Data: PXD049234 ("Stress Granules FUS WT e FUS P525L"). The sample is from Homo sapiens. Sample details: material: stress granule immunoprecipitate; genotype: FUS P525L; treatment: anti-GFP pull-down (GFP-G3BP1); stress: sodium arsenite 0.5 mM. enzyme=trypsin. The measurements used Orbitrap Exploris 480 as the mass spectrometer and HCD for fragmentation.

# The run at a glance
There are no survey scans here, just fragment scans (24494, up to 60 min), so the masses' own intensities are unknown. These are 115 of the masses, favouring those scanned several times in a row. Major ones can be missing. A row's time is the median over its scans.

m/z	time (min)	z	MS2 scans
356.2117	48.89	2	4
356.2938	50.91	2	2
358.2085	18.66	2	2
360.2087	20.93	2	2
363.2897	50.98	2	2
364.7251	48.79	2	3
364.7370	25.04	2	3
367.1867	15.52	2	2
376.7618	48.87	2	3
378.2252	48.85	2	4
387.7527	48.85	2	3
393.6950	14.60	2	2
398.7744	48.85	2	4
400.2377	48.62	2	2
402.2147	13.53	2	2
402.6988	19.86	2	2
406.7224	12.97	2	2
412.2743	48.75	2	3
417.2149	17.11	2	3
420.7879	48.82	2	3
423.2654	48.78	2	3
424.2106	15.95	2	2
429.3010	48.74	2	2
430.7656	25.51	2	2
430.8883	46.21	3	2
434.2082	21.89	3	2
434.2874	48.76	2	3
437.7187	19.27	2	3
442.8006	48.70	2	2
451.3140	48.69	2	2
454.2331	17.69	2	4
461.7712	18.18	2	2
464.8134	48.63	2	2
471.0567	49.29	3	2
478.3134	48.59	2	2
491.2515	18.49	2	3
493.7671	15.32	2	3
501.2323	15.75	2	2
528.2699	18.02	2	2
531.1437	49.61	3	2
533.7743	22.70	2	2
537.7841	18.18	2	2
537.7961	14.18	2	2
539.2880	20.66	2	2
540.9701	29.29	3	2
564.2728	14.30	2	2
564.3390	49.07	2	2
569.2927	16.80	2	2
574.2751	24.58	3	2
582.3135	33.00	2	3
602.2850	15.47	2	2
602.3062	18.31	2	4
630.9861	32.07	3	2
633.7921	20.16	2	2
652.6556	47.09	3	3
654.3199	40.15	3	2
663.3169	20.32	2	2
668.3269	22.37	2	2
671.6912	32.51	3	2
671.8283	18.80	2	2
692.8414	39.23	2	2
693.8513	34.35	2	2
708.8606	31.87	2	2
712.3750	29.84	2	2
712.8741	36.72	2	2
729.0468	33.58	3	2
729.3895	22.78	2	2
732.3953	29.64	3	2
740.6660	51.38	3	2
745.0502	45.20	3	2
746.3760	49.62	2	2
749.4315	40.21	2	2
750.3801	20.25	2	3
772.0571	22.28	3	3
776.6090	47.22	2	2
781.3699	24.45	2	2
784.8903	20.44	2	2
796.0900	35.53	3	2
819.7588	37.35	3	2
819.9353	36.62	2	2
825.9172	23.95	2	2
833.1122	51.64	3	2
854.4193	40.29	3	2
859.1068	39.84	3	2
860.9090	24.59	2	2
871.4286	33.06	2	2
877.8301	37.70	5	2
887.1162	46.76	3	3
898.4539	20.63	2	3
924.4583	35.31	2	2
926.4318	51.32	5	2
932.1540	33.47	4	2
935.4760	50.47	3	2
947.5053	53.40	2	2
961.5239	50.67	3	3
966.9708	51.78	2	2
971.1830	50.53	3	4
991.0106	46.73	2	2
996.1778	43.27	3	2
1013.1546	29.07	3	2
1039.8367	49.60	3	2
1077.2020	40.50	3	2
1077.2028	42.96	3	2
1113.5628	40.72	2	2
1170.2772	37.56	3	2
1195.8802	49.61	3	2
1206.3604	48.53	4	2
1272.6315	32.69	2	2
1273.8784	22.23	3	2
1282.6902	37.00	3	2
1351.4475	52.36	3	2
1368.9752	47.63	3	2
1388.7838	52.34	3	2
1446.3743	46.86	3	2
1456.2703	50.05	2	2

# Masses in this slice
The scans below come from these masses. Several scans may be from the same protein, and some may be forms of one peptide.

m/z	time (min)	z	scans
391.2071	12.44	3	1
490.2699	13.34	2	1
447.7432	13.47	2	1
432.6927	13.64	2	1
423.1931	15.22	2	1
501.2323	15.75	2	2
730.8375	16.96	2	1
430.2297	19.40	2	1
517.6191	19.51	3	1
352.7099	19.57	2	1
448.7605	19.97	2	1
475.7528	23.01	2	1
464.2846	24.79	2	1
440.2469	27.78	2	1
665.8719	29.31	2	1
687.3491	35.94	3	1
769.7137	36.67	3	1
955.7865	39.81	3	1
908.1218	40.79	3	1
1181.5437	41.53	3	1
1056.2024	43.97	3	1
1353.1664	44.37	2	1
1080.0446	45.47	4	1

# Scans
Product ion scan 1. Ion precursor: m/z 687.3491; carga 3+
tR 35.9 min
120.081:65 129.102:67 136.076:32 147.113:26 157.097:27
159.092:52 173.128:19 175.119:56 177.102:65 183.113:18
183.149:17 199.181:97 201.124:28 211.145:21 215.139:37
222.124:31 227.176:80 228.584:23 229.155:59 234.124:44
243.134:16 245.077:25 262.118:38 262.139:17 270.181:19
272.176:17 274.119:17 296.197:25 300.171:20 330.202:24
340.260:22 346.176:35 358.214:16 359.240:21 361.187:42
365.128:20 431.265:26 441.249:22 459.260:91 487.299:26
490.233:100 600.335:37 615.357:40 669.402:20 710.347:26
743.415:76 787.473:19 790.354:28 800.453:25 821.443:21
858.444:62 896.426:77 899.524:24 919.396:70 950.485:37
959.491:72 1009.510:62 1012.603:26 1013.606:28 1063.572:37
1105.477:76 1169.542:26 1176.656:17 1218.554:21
Peak identities: 175.12 is y1, 359.24 is y3, 487.30 is y4, 615.36 is y5, 743.42 is y7, 858.44 is y8, 959.49 is y9, 227.18 is b2, 340.26 is b3, 199.18 is a2, 441.25 is internal QQAL
Rank 1: IIILDEADSMTDGAQQALR (99%)

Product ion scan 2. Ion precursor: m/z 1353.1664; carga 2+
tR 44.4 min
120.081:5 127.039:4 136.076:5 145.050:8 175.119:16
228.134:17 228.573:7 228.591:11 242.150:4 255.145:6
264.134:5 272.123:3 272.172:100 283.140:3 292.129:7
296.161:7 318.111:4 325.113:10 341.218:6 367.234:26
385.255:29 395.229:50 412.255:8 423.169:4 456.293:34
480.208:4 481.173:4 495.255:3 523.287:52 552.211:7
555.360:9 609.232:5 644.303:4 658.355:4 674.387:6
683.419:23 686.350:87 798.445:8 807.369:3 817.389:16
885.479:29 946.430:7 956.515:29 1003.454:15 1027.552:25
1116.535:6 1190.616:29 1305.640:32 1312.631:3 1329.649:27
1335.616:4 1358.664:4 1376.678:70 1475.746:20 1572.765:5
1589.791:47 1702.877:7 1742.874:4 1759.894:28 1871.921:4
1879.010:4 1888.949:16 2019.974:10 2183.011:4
Peak identities: 175.12 is y1, 272.17 is y2, 385.26 is y3, 456.29 is y4, 555.36 is y5, 683.42 is y6, 798.45 is y7, 885.48 is y8, 956.52 is y9, 1027.55 is y10, 1190.62 is y11, 1305.64 is y12, 1376.68 is y13, 1475.75 is y14, 1589.79 is y15, 1702.88 is y16, 1759.89 is y17, 1888.95 is y18, 2019.97 is y19, 296.16 is b3, 395.23 is b4, 523.29 is b5, 686.35 is b6, 817.39 is b7, 946.43 is b8, 1003.45 is b9, 1116.54 is b10, 1329.65 is b12, 255.15 is y2-NH3, 1358.66 is y13-H2O, 1572.77 is y15-NH3, 1742.87 is y17-NH3, 1871.92 is y18-NH3, 1312.63 is b12-NH3, 367.23 is a4, 658.36 is a6, 228.13 is internal VQ, 264.13 is internal QY-CO, 292.13 is internal QY, 318.11 is internal MEG, 341.22 is internal LVQ, 412.26 is internal ALVQ, 423.17 is internal QYM, 481.17 is internal YMEG, 552.21 is internal QYME, 136.08 is imm(Y)
Rank 1: [Gln->pyro-Glu]-QALVQYMEGLNVADYAASDQVALPR (99%)

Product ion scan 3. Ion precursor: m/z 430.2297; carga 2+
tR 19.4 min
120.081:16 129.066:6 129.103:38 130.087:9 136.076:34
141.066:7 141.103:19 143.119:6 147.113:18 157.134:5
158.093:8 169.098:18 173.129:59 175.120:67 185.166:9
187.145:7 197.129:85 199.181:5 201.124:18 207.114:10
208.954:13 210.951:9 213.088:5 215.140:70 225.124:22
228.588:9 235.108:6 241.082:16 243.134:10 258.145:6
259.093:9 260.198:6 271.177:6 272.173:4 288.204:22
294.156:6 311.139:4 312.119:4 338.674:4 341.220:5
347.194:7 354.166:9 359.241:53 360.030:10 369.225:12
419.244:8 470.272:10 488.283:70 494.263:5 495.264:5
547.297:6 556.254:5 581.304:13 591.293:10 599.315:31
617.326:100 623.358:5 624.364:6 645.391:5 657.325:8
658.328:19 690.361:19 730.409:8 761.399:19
Peak identities: 175.12 is y1, 288.20 is y2, 359.24 is y3, 488.28 is y4, 617.33 is y5, 730.41 is y6, 243.13 is b2, 158.09 is y1-NH3, 271.18 is y2-NH3, 470.27 is y4-H2O, 599.32 is y5-H2O, 225.12 is b2-H2O, 354.17 is b3-H2O, 215.14 is a2, 241.08 is internal EE-H2O, 259.09 is internal EE
Rank 1: ELEEALR (70%) / EIEEALR (30%)

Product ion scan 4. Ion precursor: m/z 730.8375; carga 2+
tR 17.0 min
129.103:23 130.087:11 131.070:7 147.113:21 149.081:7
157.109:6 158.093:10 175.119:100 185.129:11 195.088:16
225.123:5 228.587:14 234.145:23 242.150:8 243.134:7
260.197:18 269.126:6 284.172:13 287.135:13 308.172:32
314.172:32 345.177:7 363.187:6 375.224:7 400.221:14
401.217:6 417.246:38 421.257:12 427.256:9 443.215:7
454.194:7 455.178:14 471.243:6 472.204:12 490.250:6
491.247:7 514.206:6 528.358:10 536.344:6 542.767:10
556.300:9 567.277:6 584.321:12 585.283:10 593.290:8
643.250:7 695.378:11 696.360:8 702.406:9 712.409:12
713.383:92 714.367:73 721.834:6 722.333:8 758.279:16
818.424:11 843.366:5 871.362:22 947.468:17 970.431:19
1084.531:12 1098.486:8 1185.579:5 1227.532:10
Peak identities: 147.11 is y1, 234.15 is y2, 363.19 is y3, 491.25 is y4, 818.42 is y7, 947.47 is y8, 1084.53 is y9, 542.77 is y9 2+, 1185.58 is y10, 593.29 is y10 2+, 514.21 is b5, 643.25 is b6, 758.28 is b7, 871.36 is b8, 970.43 is b9, 1098.49 is b10, 1227.53 is b11, 129.10 is y1-H2O, 130.09 is y1-NH3, 345.18 is y3-H2O, 843.37 is a8, 721.83 is precursor-H2O 2+, 722.33 is precursor-NH3 2+
Rank 1: SGMTHEDIVQESK (99%)

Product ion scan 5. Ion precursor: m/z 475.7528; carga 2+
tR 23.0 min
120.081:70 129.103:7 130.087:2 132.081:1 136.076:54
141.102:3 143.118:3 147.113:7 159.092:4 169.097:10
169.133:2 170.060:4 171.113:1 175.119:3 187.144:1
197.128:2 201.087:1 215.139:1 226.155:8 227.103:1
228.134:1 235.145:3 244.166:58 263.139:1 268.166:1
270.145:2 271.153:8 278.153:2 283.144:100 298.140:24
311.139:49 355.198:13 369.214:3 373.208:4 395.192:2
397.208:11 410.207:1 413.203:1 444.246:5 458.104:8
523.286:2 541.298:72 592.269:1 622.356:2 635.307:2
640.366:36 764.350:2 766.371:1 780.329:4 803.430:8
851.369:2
Peak identities: 147.11 is y1, 244.17 is y2, 373.21 is y3, 444.25 is y4, 541.30 is y5, 271.15 is y5 2+, 640.37 is y6, 803.43 is y7, 311.14 is b2, 410.21 is b3, 129.10 is y1-H2O, 130.09 is y1-NH3, 226.16 is y2-H2O, 355.20 is y3-H2O, 523.29 is y5-H2O, 622.36 is y6-H2O, 283.14 is a2, 141.10 is internal PA-CO, 169.10 is internal PA, 169.13 is internal VP-CO, 197.13 is internal VP, 201.09 is internal AE, 227.10 is internal EP, 235.15 is internal YV-CO, 263.14 is internal YV, 268.17 is internal VPA, 298.14 is internal PAE, 395.19 is internal PAEP, 397.21 is internal VPAE, 120.08 is imm(F), 136.08 is imm(Y)
Rank 1: FYVPAEPK (99%)

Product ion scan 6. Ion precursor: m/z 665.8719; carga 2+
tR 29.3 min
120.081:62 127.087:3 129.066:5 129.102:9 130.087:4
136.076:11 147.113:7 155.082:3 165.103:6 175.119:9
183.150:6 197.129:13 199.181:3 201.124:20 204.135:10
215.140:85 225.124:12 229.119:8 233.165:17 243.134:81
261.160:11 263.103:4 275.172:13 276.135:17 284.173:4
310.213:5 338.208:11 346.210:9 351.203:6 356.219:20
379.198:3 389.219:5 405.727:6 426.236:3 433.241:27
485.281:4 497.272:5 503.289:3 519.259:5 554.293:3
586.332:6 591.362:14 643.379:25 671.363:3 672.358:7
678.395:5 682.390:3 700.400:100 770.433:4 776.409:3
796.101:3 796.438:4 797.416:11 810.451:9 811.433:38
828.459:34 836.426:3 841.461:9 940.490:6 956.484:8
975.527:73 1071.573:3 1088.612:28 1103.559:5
Peak identities: 147.11 is y1, 204.14 is y2, 275.17 is y3, 346.21 is y4, 433.24 is y5, 643.38 is y7, 700.40 is y8, 828.46 is y9, 975.53 is y10, 1088.61 is y11, 243.13 is b2, 356.22 is b3, 503.29 is b4, 129.10 is y1-H2O, 130.09 is y1-NH3, 682.39 is y8-H2O, 810.45 is y9-H2O, 811.43 is y9-NH3, 405.73 is y9-H2O 2+, 225.12 is b2-H2O, 338.21 is b3-H2O, 485.28 is b4-H2O, 215.14 is a2, 127.09 is internal GP-CO, 129.07 is internal AG, 155.08 is internal GP, 201.12 is internal IS, 233.17 is internal IF-CO, 261.16 is internal IF, 276.14 is internal FQ, 389.22 is internal IFQ, 497.27 is internal PISAAG, 120.08 is imm(F)
Rank 1: EIIFQGPISAAGK (99%)

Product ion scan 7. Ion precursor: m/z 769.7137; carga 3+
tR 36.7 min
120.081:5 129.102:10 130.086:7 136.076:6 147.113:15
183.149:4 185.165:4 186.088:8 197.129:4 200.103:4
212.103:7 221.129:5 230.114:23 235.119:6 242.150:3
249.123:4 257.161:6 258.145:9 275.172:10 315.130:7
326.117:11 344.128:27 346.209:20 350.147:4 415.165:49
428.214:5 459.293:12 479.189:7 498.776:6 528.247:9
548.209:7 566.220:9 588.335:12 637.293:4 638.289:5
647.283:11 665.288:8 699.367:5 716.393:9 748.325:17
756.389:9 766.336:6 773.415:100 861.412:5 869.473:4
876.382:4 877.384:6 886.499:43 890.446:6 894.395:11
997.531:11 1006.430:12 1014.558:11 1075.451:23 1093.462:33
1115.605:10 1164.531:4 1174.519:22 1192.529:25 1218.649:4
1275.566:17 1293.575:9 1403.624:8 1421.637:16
Peak identities: 147.11 is y1, 275.17 is y2, 346.21 is y3, 459.29 is y4, 588.34 is y5, 716.39 is y6, 773.42 is y7, 886.50 is y8, 1014.56 is y9, 1115.61 is y10, 890.45 is y16 2+, 344.13 is b3, 415.17 is b4, 528.25 is b5, 877.38 is b8, 1006.43 is b9, 1093.46 is b10, 1192.53 is b11, 1293.58 is b12, 1421.64 is b13, 129.10 is y1-H2O, 130.09 is y1-NH3, 257.16 is y2-H2O, 258.15 is y2-NH3, 699.37 is y6-NH3, 756.39 is y7-NH3, 869.47 is y8-NH3, 997.53 is y9-NH3, 498.78 is y9-H2O 2+, 326.12 is b3-H2O, 1075.45 is b10-H2O, 1174.52 is b11-H2O, 1275.57 is b12-H2O, 638.29 is b12-H2O 2+, 1403.62 is b13-H2O, 1164.53 is a11, 186.09 is internal GQ, 200.10 is internal AQ, 212.10 is internal TQ-H2O, 230.11 is internal TQ, 235.12 is internal PH, 242.15 is internal QL, 315.13 is internal GQE, 350.15 is internal PHD, 428.21 is internal LGQE, 479.19 is internal PHDE, 566.22 is internal PHDES, 665.29 is internal PHDESV
Rank 1: C[Pyro-carbamidomethyl]SLALPHDESVTQLGQELAQK (70%)

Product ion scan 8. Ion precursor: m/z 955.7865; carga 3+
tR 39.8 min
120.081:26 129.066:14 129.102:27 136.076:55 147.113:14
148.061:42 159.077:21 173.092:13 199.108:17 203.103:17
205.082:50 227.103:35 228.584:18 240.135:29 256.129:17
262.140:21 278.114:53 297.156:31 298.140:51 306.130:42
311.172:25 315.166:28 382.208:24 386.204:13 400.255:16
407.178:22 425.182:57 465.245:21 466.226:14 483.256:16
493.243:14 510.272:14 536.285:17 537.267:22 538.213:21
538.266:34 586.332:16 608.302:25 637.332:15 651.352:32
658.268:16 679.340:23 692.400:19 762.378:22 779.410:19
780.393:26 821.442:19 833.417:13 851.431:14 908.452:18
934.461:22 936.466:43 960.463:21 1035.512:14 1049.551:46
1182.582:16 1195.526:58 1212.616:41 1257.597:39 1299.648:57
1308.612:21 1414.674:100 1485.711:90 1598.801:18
Peak identities: 148.06 is y1, 205.08 is y2, 306.13 is y3, 407.18 is y4, 960.46 is y11, 1257.60 is y14, 278.11 is b2, 425.18 is b3, 538.27 is b4, 651.35 is b5, 779.41 is b6, 908.45 is b7, 1195.53 is b10, 1308.61 is b11, 762.38 is b6-NH3, 510.27 is a4, 240.14 is internal APA, 298.14 is internal PEA, 311.17 is internal APAA, 315.17 is internal AAAT, 382.21 is internal PAAAA, 483.26 is internal PAAAAT, 537.27 is internal PEAPAA, 120.08 is imm(F), 136.08 is imm(Y)
Rank 1: YNFLLQEDGDLAGATPEAPAAAATATTGE (99%)

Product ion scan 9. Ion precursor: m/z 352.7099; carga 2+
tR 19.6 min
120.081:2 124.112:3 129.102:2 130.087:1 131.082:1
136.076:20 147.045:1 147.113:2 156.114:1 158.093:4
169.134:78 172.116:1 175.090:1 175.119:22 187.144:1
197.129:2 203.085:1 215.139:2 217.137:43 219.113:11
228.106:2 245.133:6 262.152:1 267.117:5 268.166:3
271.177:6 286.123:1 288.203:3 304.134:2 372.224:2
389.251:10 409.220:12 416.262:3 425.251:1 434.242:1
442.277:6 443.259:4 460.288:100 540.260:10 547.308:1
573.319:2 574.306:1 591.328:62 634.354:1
Peak identities: 147.11 is y1, 460.29 is y5, 591.33 is y6, 245.13 is b2, 129.10 is y1-H2O, 130.09 is y1-NH3, 443.26 is y5-NH3, 574.31 is y6-NH3, 217.14 is a2
Rank 1: LMGAGKK (35%)

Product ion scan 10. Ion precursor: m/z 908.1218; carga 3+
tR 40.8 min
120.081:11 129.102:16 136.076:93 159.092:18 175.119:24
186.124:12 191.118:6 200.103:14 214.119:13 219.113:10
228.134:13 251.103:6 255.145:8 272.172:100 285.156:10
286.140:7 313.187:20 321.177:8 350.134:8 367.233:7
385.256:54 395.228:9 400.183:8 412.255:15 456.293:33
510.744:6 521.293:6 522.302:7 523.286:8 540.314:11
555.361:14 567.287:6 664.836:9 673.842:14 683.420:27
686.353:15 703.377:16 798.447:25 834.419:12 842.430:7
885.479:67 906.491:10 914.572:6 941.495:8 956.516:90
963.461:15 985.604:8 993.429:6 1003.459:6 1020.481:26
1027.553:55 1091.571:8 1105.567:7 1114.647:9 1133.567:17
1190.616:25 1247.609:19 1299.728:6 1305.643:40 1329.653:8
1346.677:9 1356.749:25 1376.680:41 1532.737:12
Against scan 2, this peptide measures about 17.03 Da heavier. The peaks in common include that scan's y6, y7, y8, y9, y10, y11, y12 and y13. Moved by the same mass: that scan's b3 to 313.19, b4 to 412.26, b5 to 540.31, b6 to 703.38, b7 to 834.42.
Peak identities: 175.12 is y1, 272.17 is y2, 385.26 is y3, 456.29 is y4, 555.36 is y5, 683.42 is y6, 798.45 is y7, 885.48 is y8, 956.52 is y9, 1027.55 is y10, 1190.62 is y11, 1305.64 is y12, 1376.68 is y13, 200.10 is b2, 313.19 is b3, 412.26 is b4, 540.31 is b5, 703.38 is b6, 834.42 is b7, 963.46 is b8, 1020.48 is b9, 1133.57 is b10, 1247.61 is b11, 1346.68 is b12, 1532.74 is b14, 255.15 is y2-NH3, 395.23 is b4-NH3, 522.30 is b5-H2O, 523.29 is b5-NH3, 686.35 is b6-NH3, 1003.46 is b9-NH3, 1329.65 is b12-NH3, 1105.57 is a10, 186.12 is internal NV-CO, 214.12 is internal NV, 228.13 is internal VQ, 285.16 is internal GLN, 286.14 is internal VAD, 350.13 is internal ADY, 400.18 is internal NVAD, 136.08 is imm(Y)
Rank 1: QALVQYMEGLNVADYAASDQVALPR (99%)

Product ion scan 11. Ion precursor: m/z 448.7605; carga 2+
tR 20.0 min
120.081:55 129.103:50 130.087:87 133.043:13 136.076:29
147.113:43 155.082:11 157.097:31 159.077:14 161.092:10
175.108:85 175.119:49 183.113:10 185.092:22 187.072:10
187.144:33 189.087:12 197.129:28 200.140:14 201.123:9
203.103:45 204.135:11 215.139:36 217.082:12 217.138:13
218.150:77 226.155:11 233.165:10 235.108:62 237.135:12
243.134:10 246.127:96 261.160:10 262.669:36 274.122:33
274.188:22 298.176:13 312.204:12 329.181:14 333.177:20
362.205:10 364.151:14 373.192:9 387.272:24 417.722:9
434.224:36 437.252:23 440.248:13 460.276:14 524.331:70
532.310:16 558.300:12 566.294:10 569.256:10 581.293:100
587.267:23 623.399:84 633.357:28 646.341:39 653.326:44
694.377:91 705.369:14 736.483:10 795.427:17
Peak identities: 175.12 is y1, 274.19 is y2, 387.27 is y3, 524.33 is y4, 262.67 is y4 2+, 623.40 is y5, 312.20 is y5 2+, 736.48 is y6, 274.12 is b2, 373.19 is b3, 133.04 is a1, 246.13 is a2, 440.25 is precursor-NH3 2+
Rank 1: C[Carbamidomethyl]LVHIVR (99%)

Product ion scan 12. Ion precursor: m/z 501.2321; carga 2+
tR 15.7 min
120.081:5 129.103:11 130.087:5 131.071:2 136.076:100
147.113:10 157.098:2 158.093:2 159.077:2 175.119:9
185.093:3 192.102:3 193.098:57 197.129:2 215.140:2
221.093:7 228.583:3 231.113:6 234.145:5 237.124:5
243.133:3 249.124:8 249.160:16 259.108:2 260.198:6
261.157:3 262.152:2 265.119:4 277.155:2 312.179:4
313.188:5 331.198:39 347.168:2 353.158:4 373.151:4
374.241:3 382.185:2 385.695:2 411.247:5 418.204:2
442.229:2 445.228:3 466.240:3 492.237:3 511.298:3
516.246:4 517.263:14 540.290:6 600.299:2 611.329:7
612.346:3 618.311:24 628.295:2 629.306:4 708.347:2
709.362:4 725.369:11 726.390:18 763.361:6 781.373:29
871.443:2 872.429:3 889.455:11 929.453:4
Peak identities: 147.11 is y1, 234.15 is y2, 331.20 is y3, 517.26 is y5, 618.31 is y6, 781.37 is y7, 221.09 is b2, 129.10 is y1-H2O, 130.09 is y1-NH3, 313.19 is y3-H2O, 442.23 is y4-H2O, 600.30 is y6-H2O, 763.36 is y7-H2O, 382.19 is y7-H2O 2+, 193.10 is a2, 157.10 is internal PS-CO, 159.08 is internal TG, 185.09 is internal PS, 237.12 is internal YT-CO, 265.12 is internal YT, 136.08 is imm(Y)
Rank 1: GYYTGEPSK (99%)

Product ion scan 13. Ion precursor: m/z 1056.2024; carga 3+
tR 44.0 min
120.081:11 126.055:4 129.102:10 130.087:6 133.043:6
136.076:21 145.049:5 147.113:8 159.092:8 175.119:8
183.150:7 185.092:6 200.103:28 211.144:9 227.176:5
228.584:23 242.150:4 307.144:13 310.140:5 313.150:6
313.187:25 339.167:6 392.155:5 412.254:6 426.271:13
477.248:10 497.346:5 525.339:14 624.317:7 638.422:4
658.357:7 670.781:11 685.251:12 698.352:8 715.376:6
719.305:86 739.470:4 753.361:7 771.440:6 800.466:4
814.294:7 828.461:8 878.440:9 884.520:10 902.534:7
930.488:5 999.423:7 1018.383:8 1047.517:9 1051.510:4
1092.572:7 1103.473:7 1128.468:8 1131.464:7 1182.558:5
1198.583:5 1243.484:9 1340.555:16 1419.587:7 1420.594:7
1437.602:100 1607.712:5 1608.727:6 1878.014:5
Peak identities: 147.11 is y1, 307.14 is y2, 477.25 is y4, 624.32 is y5, 753.36 is y6, 999.42 is y8, 1128.47 is y9, 1340.56 is y11, 670.78 is y11 2+, 1437.60 is y12, 719.31 is y12 2+, 1607.71 is y14, 200.10 is b2, 313.19 is b3, 426.27 is b4, 525.34 is b5, 638.42 is b6, 739.47 is b7, 902.53 is b8, 129.10 is y1-H2O, 130.09 is y1-NH3, 1419.59 is y12-H2O, 884.52 is b8-H2O, 497.35 is a5, 183.15 is internal PL-CO, 211.14 is internal PL, 227.18 is internal IL, 242.15 is internal QI, 310.14 is internal PPD, 392.16 is internal GNYG, 658.36 is internal PLIGNY, 685.25 is internal PPDEMD, 120.08 is imm(F), 133.04 is imm(C(cam)), 136.08 is imm(Y), 1420.59 is y12-H2O isotope, 1608.73 is y14 isotope
Rank 1: AQILVLTYPLIGNYGIPPDEMDEFGLC[Carbamidomethyl]K (99%)

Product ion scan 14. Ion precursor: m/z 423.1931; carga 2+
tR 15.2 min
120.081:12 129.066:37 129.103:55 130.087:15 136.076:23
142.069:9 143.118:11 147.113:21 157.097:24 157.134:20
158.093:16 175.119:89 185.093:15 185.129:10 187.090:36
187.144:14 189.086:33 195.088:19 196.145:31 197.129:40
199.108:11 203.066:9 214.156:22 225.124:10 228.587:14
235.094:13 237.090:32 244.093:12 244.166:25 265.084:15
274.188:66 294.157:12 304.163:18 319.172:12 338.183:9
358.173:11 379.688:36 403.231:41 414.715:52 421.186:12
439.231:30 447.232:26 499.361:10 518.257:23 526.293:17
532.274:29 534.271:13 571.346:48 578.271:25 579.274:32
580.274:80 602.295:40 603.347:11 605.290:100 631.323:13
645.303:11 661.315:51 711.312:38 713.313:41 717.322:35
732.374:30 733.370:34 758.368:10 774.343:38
Peak identities: 175.12 is y1, 338.18 is y2, 439.23 is y3, 602.30 is y4, 717.32 is y5, 774.34 is y6, 129.07 is b2, 244.09 is b3, 158.09 is y1-NH3, 136.08 is imm(Y)
Rank 1: AGDYTYR (99%)

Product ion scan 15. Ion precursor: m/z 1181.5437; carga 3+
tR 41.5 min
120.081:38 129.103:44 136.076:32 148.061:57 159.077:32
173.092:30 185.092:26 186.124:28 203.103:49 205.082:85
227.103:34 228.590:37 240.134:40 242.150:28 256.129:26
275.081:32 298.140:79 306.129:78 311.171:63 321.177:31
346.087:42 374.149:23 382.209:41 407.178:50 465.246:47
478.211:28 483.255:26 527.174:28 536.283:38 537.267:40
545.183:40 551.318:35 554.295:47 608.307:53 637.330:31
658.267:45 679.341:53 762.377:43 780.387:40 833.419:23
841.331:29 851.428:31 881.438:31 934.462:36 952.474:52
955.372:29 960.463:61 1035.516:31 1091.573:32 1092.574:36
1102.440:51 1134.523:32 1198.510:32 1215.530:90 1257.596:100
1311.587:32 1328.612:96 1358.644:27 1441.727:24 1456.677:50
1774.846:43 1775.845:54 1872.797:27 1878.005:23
Relative to scan 8, this peptide measures about 677.27 Da heavier. The peaks in common include that scan's y1, y2, y3, y4, y11 and y14. Shifted by that mass: that scan's b2 to 955.37 (b8 here), b3 to 1102.44 (b9 here), b4 to 1215.53 (b10 here), b5 to 1328.61 (b11 here), b6 to 1456.68 (b12 here).
Peak identities: 148.06 is y1, 205.08 is y2, 306.13 is y3, 407.18 is y4, 478.21 is y5, 960.46 is y11, 1257.60 is y14, 1358.64 is y15, 346.09 is b3, 841.33 is b7, 955.37 is b8, 1102.44 is b9, 1215.53 is b10, 1328.61 is b11, 1456.68 is b12, 1872.80 is b16, 1198.51 is b10-NH3, 1311.59 is b11-NH3, 240.13 is internal APA, 242.15 is internal LAG, 298.14 is internal PEA, 311.17 is internal APAA, 382.21 is internal PAAAA, 483.26 is internal PAAAAT, 537.27 is internal PEAPAA, 120.08 is imm(F), 136.08 is imm(Y)
Rank 1: DDDFGKYNFLLQEDGDLAGATPEAPAAAATATTGE (90%)

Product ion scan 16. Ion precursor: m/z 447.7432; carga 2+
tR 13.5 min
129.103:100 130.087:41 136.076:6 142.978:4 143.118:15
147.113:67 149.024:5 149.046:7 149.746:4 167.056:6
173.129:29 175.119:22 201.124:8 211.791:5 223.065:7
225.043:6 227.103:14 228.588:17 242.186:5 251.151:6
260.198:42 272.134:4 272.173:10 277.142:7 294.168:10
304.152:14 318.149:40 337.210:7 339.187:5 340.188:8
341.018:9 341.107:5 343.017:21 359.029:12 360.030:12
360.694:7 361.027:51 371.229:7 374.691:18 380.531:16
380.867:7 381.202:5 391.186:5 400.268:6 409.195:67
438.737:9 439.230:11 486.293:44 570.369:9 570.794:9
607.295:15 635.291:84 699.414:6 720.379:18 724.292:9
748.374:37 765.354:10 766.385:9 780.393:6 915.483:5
Peak identities: 147.11 is y1, 260.20 is y2, 486.29 is y4, 294.17 is b2, 409.20 is b3, 635.29 is b5, 318.15 is b5 2+, 748.37 is b6, 374.69 is b6 2+, 129.10 is y1-H2O, 130.09 is y1-NH3, 242.19 is y2-H2O, 371.23 is y3-H2O, 277.14 is b2-NH3, 391.19 is b3-H2O, 381.20 is a3, 607.30 is a5, 720.38 is a6, 438.74 is precursor-H2O 2+, 439.23 is precursor-NH3 2+, 227.10 is internal PE, 272.13 is internal RD, 340.19 is internal PEL
Rank 1: HRDPELK (90%)

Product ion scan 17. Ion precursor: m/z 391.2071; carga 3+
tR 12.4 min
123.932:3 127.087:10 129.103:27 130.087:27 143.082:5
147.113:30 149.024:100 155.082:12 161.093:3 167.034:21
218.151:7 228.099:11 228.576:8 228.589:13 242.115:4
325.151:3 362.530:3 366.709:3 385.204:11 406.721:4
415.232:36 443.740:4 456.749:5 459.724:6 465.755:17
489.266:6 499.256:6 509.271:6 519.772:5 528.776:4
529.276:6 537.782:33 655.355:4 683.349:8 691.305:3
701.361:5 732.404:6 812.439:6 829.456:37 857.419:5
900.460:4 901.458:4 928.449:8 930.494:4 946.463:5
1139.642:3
Peak identities: 147.11 is y1, 218.15 is y2, 489.27 is y5, 732.40 is y7, 366.71 is y7 2+, 829.46 is y8, 415.23 is y8 2+, 465.76 is y9 2+, 509.27 is y10 2+, 537.78 is y11 2+, 155.08 is b2, 242.12 is b3, 683.35 is b7, 129.10 is y1-H2O, 130.09 is y1-NH3, 406.72 is y8-NH3 2+, 456.75 is y9-H2O 2+, 528.78 is y11-H2O 2+, 325.15 is b4-H2O, 127.09 is a2, 655.36 is a7, 385.20 is precursor-H2O 3+
Rank 1: PGSTPSRPSSAK (99%)

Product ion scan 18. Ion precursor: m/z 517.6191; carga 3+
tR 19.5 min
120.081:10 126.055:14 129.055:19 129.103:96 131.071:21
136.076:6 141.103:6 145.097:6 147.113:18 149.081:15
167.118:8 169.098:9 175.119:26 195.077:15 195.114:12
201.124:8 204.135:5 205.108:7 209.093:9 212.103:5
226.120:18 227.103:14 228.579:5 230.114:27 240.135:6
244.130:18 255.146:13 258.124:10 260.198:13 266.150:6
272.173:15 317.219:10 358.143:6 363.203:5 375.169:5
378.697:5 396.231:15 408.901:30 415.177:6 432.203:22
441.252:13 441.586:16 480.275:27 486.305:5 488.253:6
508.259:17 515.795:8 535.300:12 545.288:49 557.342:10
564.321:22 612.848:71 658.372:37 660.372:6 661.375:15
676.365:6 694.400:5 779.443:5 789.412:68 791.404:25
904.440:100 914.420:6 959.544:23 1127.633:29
Peak identities: 175.12 is y1, 272.17 is y2, 486.31 is y4, 557.34 is y5, 694.40 is y6, 396.23 is y7 2+, 959.54 is y9, 480.28 is y9 2+, 515.80 is y10 2+, 1127.63 is y11, 564.32 is y11 2+, 612.85 is y12 2+, 408.90 is y12 3+, 661.38 is y13 2+, 441.25 is y13 3+, 230.11 is b2, 255.15 is y2-NH3, 212.10 is b2-H2O, 240.14 is internal APA, 266.15 is internal PPA, 363.20 is internal PPPA, 441.59 is y13 3+ isotope
Rank 1: TQPPPAPAPHATLPR (99%)

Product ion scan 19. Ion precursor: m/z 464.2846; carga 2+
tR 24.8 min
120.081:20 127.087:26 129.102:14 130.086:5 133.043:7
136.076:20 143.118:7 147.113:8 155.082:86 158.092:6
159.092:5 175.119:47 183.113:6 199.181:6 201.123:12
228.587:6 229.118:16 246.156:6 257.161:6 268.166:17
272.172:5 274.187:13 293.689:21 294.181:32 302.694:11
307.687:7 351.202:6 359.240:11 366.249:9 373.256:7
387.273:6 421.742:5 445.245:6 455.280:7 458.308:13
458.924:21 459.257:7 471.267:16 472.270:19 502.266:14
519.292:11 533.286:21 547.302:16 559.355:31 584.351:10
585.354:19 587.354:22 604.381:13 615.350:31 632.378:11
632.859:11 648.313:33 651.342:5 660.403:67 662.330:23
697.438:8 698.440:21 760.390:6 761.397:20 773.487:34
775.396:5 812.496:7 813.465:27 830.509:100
Peak identities: 175.12 is y1, 246.16 is y2, 359.24 is y3, 458.31 is y4, 559.36 is y5, 660.40 is y6, 773.49 is y7, 830.51 is y8, 155.08 is b2, 268.17 is b3, 158.09 is y1-NH3, 812.50 is y8-H2O, 351.20 is b4-H2O, 127.09 is a2, 455.28 is precursor-H2O 2+, 183.11 is internal TV-H2O, 201.12 is internal TV
Rank 1: PGLTTVLAR (99%)

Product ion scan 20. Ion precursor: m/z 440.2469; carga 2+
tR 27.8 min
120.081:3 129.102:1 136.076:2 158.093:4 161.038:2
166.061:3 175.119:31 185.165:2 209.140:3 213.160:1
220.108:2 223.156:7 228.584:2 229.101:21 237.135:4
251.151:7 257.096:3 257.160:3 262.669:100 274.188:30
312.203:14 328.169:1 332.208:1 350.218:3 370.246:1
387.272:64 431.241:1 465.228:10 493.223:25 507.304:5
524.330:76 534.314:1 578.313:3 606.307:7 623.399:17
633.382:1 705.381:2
Against scan 11, the neutral mass is about 17.03 Da lighter. Shared peaks include that scan's y1, y2, y3, y4, y4 2+, y5 and y5 2+. Moved by the same mass: that scan's b2 to 257.10.
Peak identities: 175.12 is y1, 274.19 is y2, 387.27 is y3, 524.33 is y4, 262.67 is y4 2+, 623.40 is y5, 312.20 is y5 2+, 257.10 is b2, 493.22 is b4, 606.31 is b5, 705.38 is b6, 158.09 is y1-NH3, 257.16 is y2-NH3, 370.25 is y3-NH3, 507.30 is y4-NH3, 229.10 is a2, 328.17 is a3, 465.23 is a4, 578.31 is a5, 431.24 is precursor-H2O 2+, 185.17 is internal LV-CO, 209.14 is internal VH-CO, 213.16 is internal LV, 223.16 is internal HI-CO, 237.14 is internal VH, 251.15 is internal HI, 350.22 is internal LVH
Rank 1: C[Pyro-carbamidomethyl]LVHIVR (75%)

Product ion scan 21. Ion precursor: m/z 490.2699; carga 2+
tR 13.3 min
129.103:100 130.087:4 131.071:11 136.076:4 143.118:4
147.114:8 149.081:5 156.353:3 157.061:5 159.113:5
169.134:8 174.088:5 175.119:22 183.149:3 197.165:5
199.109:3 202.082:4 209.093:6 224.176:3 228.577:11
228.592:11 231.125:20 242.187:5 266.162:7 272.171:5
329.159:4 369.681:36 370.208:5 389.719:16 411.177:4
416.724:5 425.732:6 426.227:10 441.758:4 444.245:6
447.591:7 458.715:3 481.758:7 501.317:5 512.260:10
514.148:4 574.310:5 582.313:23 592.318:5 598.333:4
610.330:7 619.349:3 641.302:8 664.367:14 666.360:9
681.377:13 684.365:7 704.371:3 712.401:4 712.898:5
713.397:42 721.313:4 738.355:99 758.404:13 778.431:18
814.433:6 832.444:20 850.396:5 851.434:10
Peak identities: 175.12 is y1, 512.26 is y4, 641.30 is y5, 738.36 is y6, 369.68 is y6 2+, 851.43 is y7, 426.23 is y7 2+, 242.19 is b2, 224.18 is b2-H2O, 481.76 is precursor-NH3 2+
Rank 1: KLPEEHAR (99%)

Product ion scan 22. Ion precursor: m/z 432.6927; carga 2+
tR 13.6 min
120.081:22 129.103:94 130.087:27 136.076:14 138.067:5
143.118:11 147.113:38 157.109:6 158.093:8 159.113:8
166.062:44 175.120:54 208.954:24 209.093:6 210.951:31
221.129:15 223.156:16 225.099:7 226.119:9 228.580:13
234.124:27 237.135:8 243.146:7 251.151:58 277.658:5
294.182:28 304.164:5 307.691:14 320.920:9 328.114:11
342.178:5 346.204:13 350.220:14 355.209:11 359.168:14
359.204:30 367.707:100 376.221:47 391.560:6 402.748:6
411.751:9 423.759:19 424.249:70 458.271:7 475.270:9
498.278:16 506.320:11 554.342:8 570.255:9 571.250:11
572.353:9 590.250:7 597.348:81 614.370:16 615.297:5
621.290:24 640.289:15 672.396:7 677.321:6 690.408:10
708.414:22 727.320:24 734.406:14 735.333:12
Peak identities: none made
Rank 1: unidentified

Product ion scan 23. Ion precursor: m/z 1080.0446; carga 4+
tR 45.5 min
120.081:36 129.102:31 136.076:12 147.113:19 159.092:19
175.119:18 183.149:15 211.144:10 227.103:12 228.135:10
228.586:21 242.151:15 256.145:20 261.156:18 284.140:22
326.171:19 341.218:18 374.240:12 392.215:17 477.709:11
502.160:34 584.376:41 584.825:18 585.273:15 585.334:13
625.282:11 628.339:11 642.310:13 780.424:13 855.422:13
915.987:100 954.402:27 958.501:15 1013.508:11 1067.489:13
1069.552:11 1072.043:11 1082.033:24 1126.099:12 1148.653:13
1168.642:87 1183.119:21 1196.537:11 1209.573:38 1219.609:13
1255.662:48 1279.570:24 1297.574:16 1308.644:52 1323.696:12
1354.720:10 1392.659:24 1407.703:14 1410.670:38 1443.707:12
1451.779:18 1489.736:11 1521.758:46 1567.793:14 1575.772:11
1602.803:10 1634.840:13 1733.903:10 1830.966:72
Peak identities: 147.11 is y1, 261.16 is y2, 374.24 is y3, 584.38 is y5, 958.50 is y8, 1168.64 is y10, 584.83 is y10 2+, 1354.72 is y11, 1451.78 is y12, 1069.55 is b19 2+, 1126.10 is b20 2+, 1183.12 is b21 2+, 129.10 is y1-H2O, 780.42 is b7-H2O, 326.17 is internal PLD, 341.22 is internal LLN, 502.16 is internal PEC[Carbamidomethyl]D, 585.27 is internal PLDMQ, 120.08 is imm(F), 159.09 is imm(W)
Rank 1: EKNEALLGELFSSPHLQMLLNPEC[Carbamidomethyl]DPWPLDMQPLLNK (90%)

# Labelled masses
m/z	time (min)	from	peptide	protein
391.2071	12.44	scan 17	PGSTPSRPSSAK	MAPRE2
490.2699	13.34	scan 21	KLPEEHAR	PRKCI (or a close relative)
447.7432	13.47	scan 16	HRDPELK	DNAJC11
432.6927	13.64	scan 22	unknown	-
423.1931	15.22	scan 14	AGDYTYR	ZC3H7B
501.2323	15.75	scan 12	GYYTGEPSK	MGST3
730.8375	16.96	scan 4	SGMTHEDIVQESK	ZC3H7B
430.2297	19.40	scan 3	ELEEALR (I or L uncertain)	SYNM (or a close relative)
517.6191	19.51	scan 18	TQPPPAPAPHATLPR	FASN
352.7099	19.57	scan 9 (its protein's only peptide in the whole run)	LMGAGKK (only a guess)	SMAP, if the peptide is right (rests on one peptide)
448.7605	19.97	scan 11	C[Carbamidomethyl]LVHIVR	ZC3H7B
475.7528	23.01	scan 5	FYVPAEPK	RPL7
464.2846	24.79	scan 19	PGLTTVLAR	DNAJC11
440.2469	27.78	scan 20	C[Pyro-carbamidomethyl]LVHIVR (uncertain)	ZC3H7B, if the peptide is right
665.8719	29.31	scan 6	EIIFQGPISAAGK	SYNM
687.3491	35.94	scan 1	IIILDEADSMTDGAQQALR	RFC2
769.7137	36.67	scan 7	C[Pyro-carbamidomethyl]SLALPHDESVTQLGQELAQK (uncertain)	ZC3H7B, if the peptide is right
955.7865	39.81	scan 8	YNFLLQEDGDLAGATPEAPAAAATATTGE	ZC3H7B
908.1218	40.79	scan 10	QALVQYMEGLNVADYAASDQVALPR	ZC3H7B
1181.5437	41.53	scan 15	DDDFGKYNFLLQEDGDLAGATPEAPAAAATATTGE	ZC3H7B
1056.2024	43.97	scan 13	AQILVLTYPLIGNYGIPPDEMDEFGLC[Carbamidomethyl]K	CAD
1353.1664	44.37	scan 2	[Gln->pyro-Glu]-QALVQYMEGLNVADYAASDQVALPR	ZC3H7B
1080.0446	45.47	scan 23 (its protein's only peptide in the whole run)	EKNEALLGELFSSPHLQMLLNPEC[Carbamidomethyl]DPWPLDMQPLLNK	HAUS7 (rests on one peptide)

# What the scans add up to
- Scans 2, 4, 8, 10, 11, 14 and 15: 6 peptides of Zinc finger CCCH domain-containing protein 7B (ZC3H7B, Q9UGR2). These scans cover residues 54-78, 436-442, 590-596, 649-661 and 943-977 of its 977 residues. Scans 7 and 20 may belong here too.
- Scans 3 and 6: 2 peptides of Synemin (SYNM, O15061). These scans cover residues 208-214 and 1233-1245 of its 1565 residues. 1 of the peptides could also come from a close relative.
- Scans 16 and 19: 2 peptides of DnaJ homolog subfamily C member 11 (DNAJC11, Q9NVH1). These scans cover residues 46-52 and 252-260 of its 559 residues.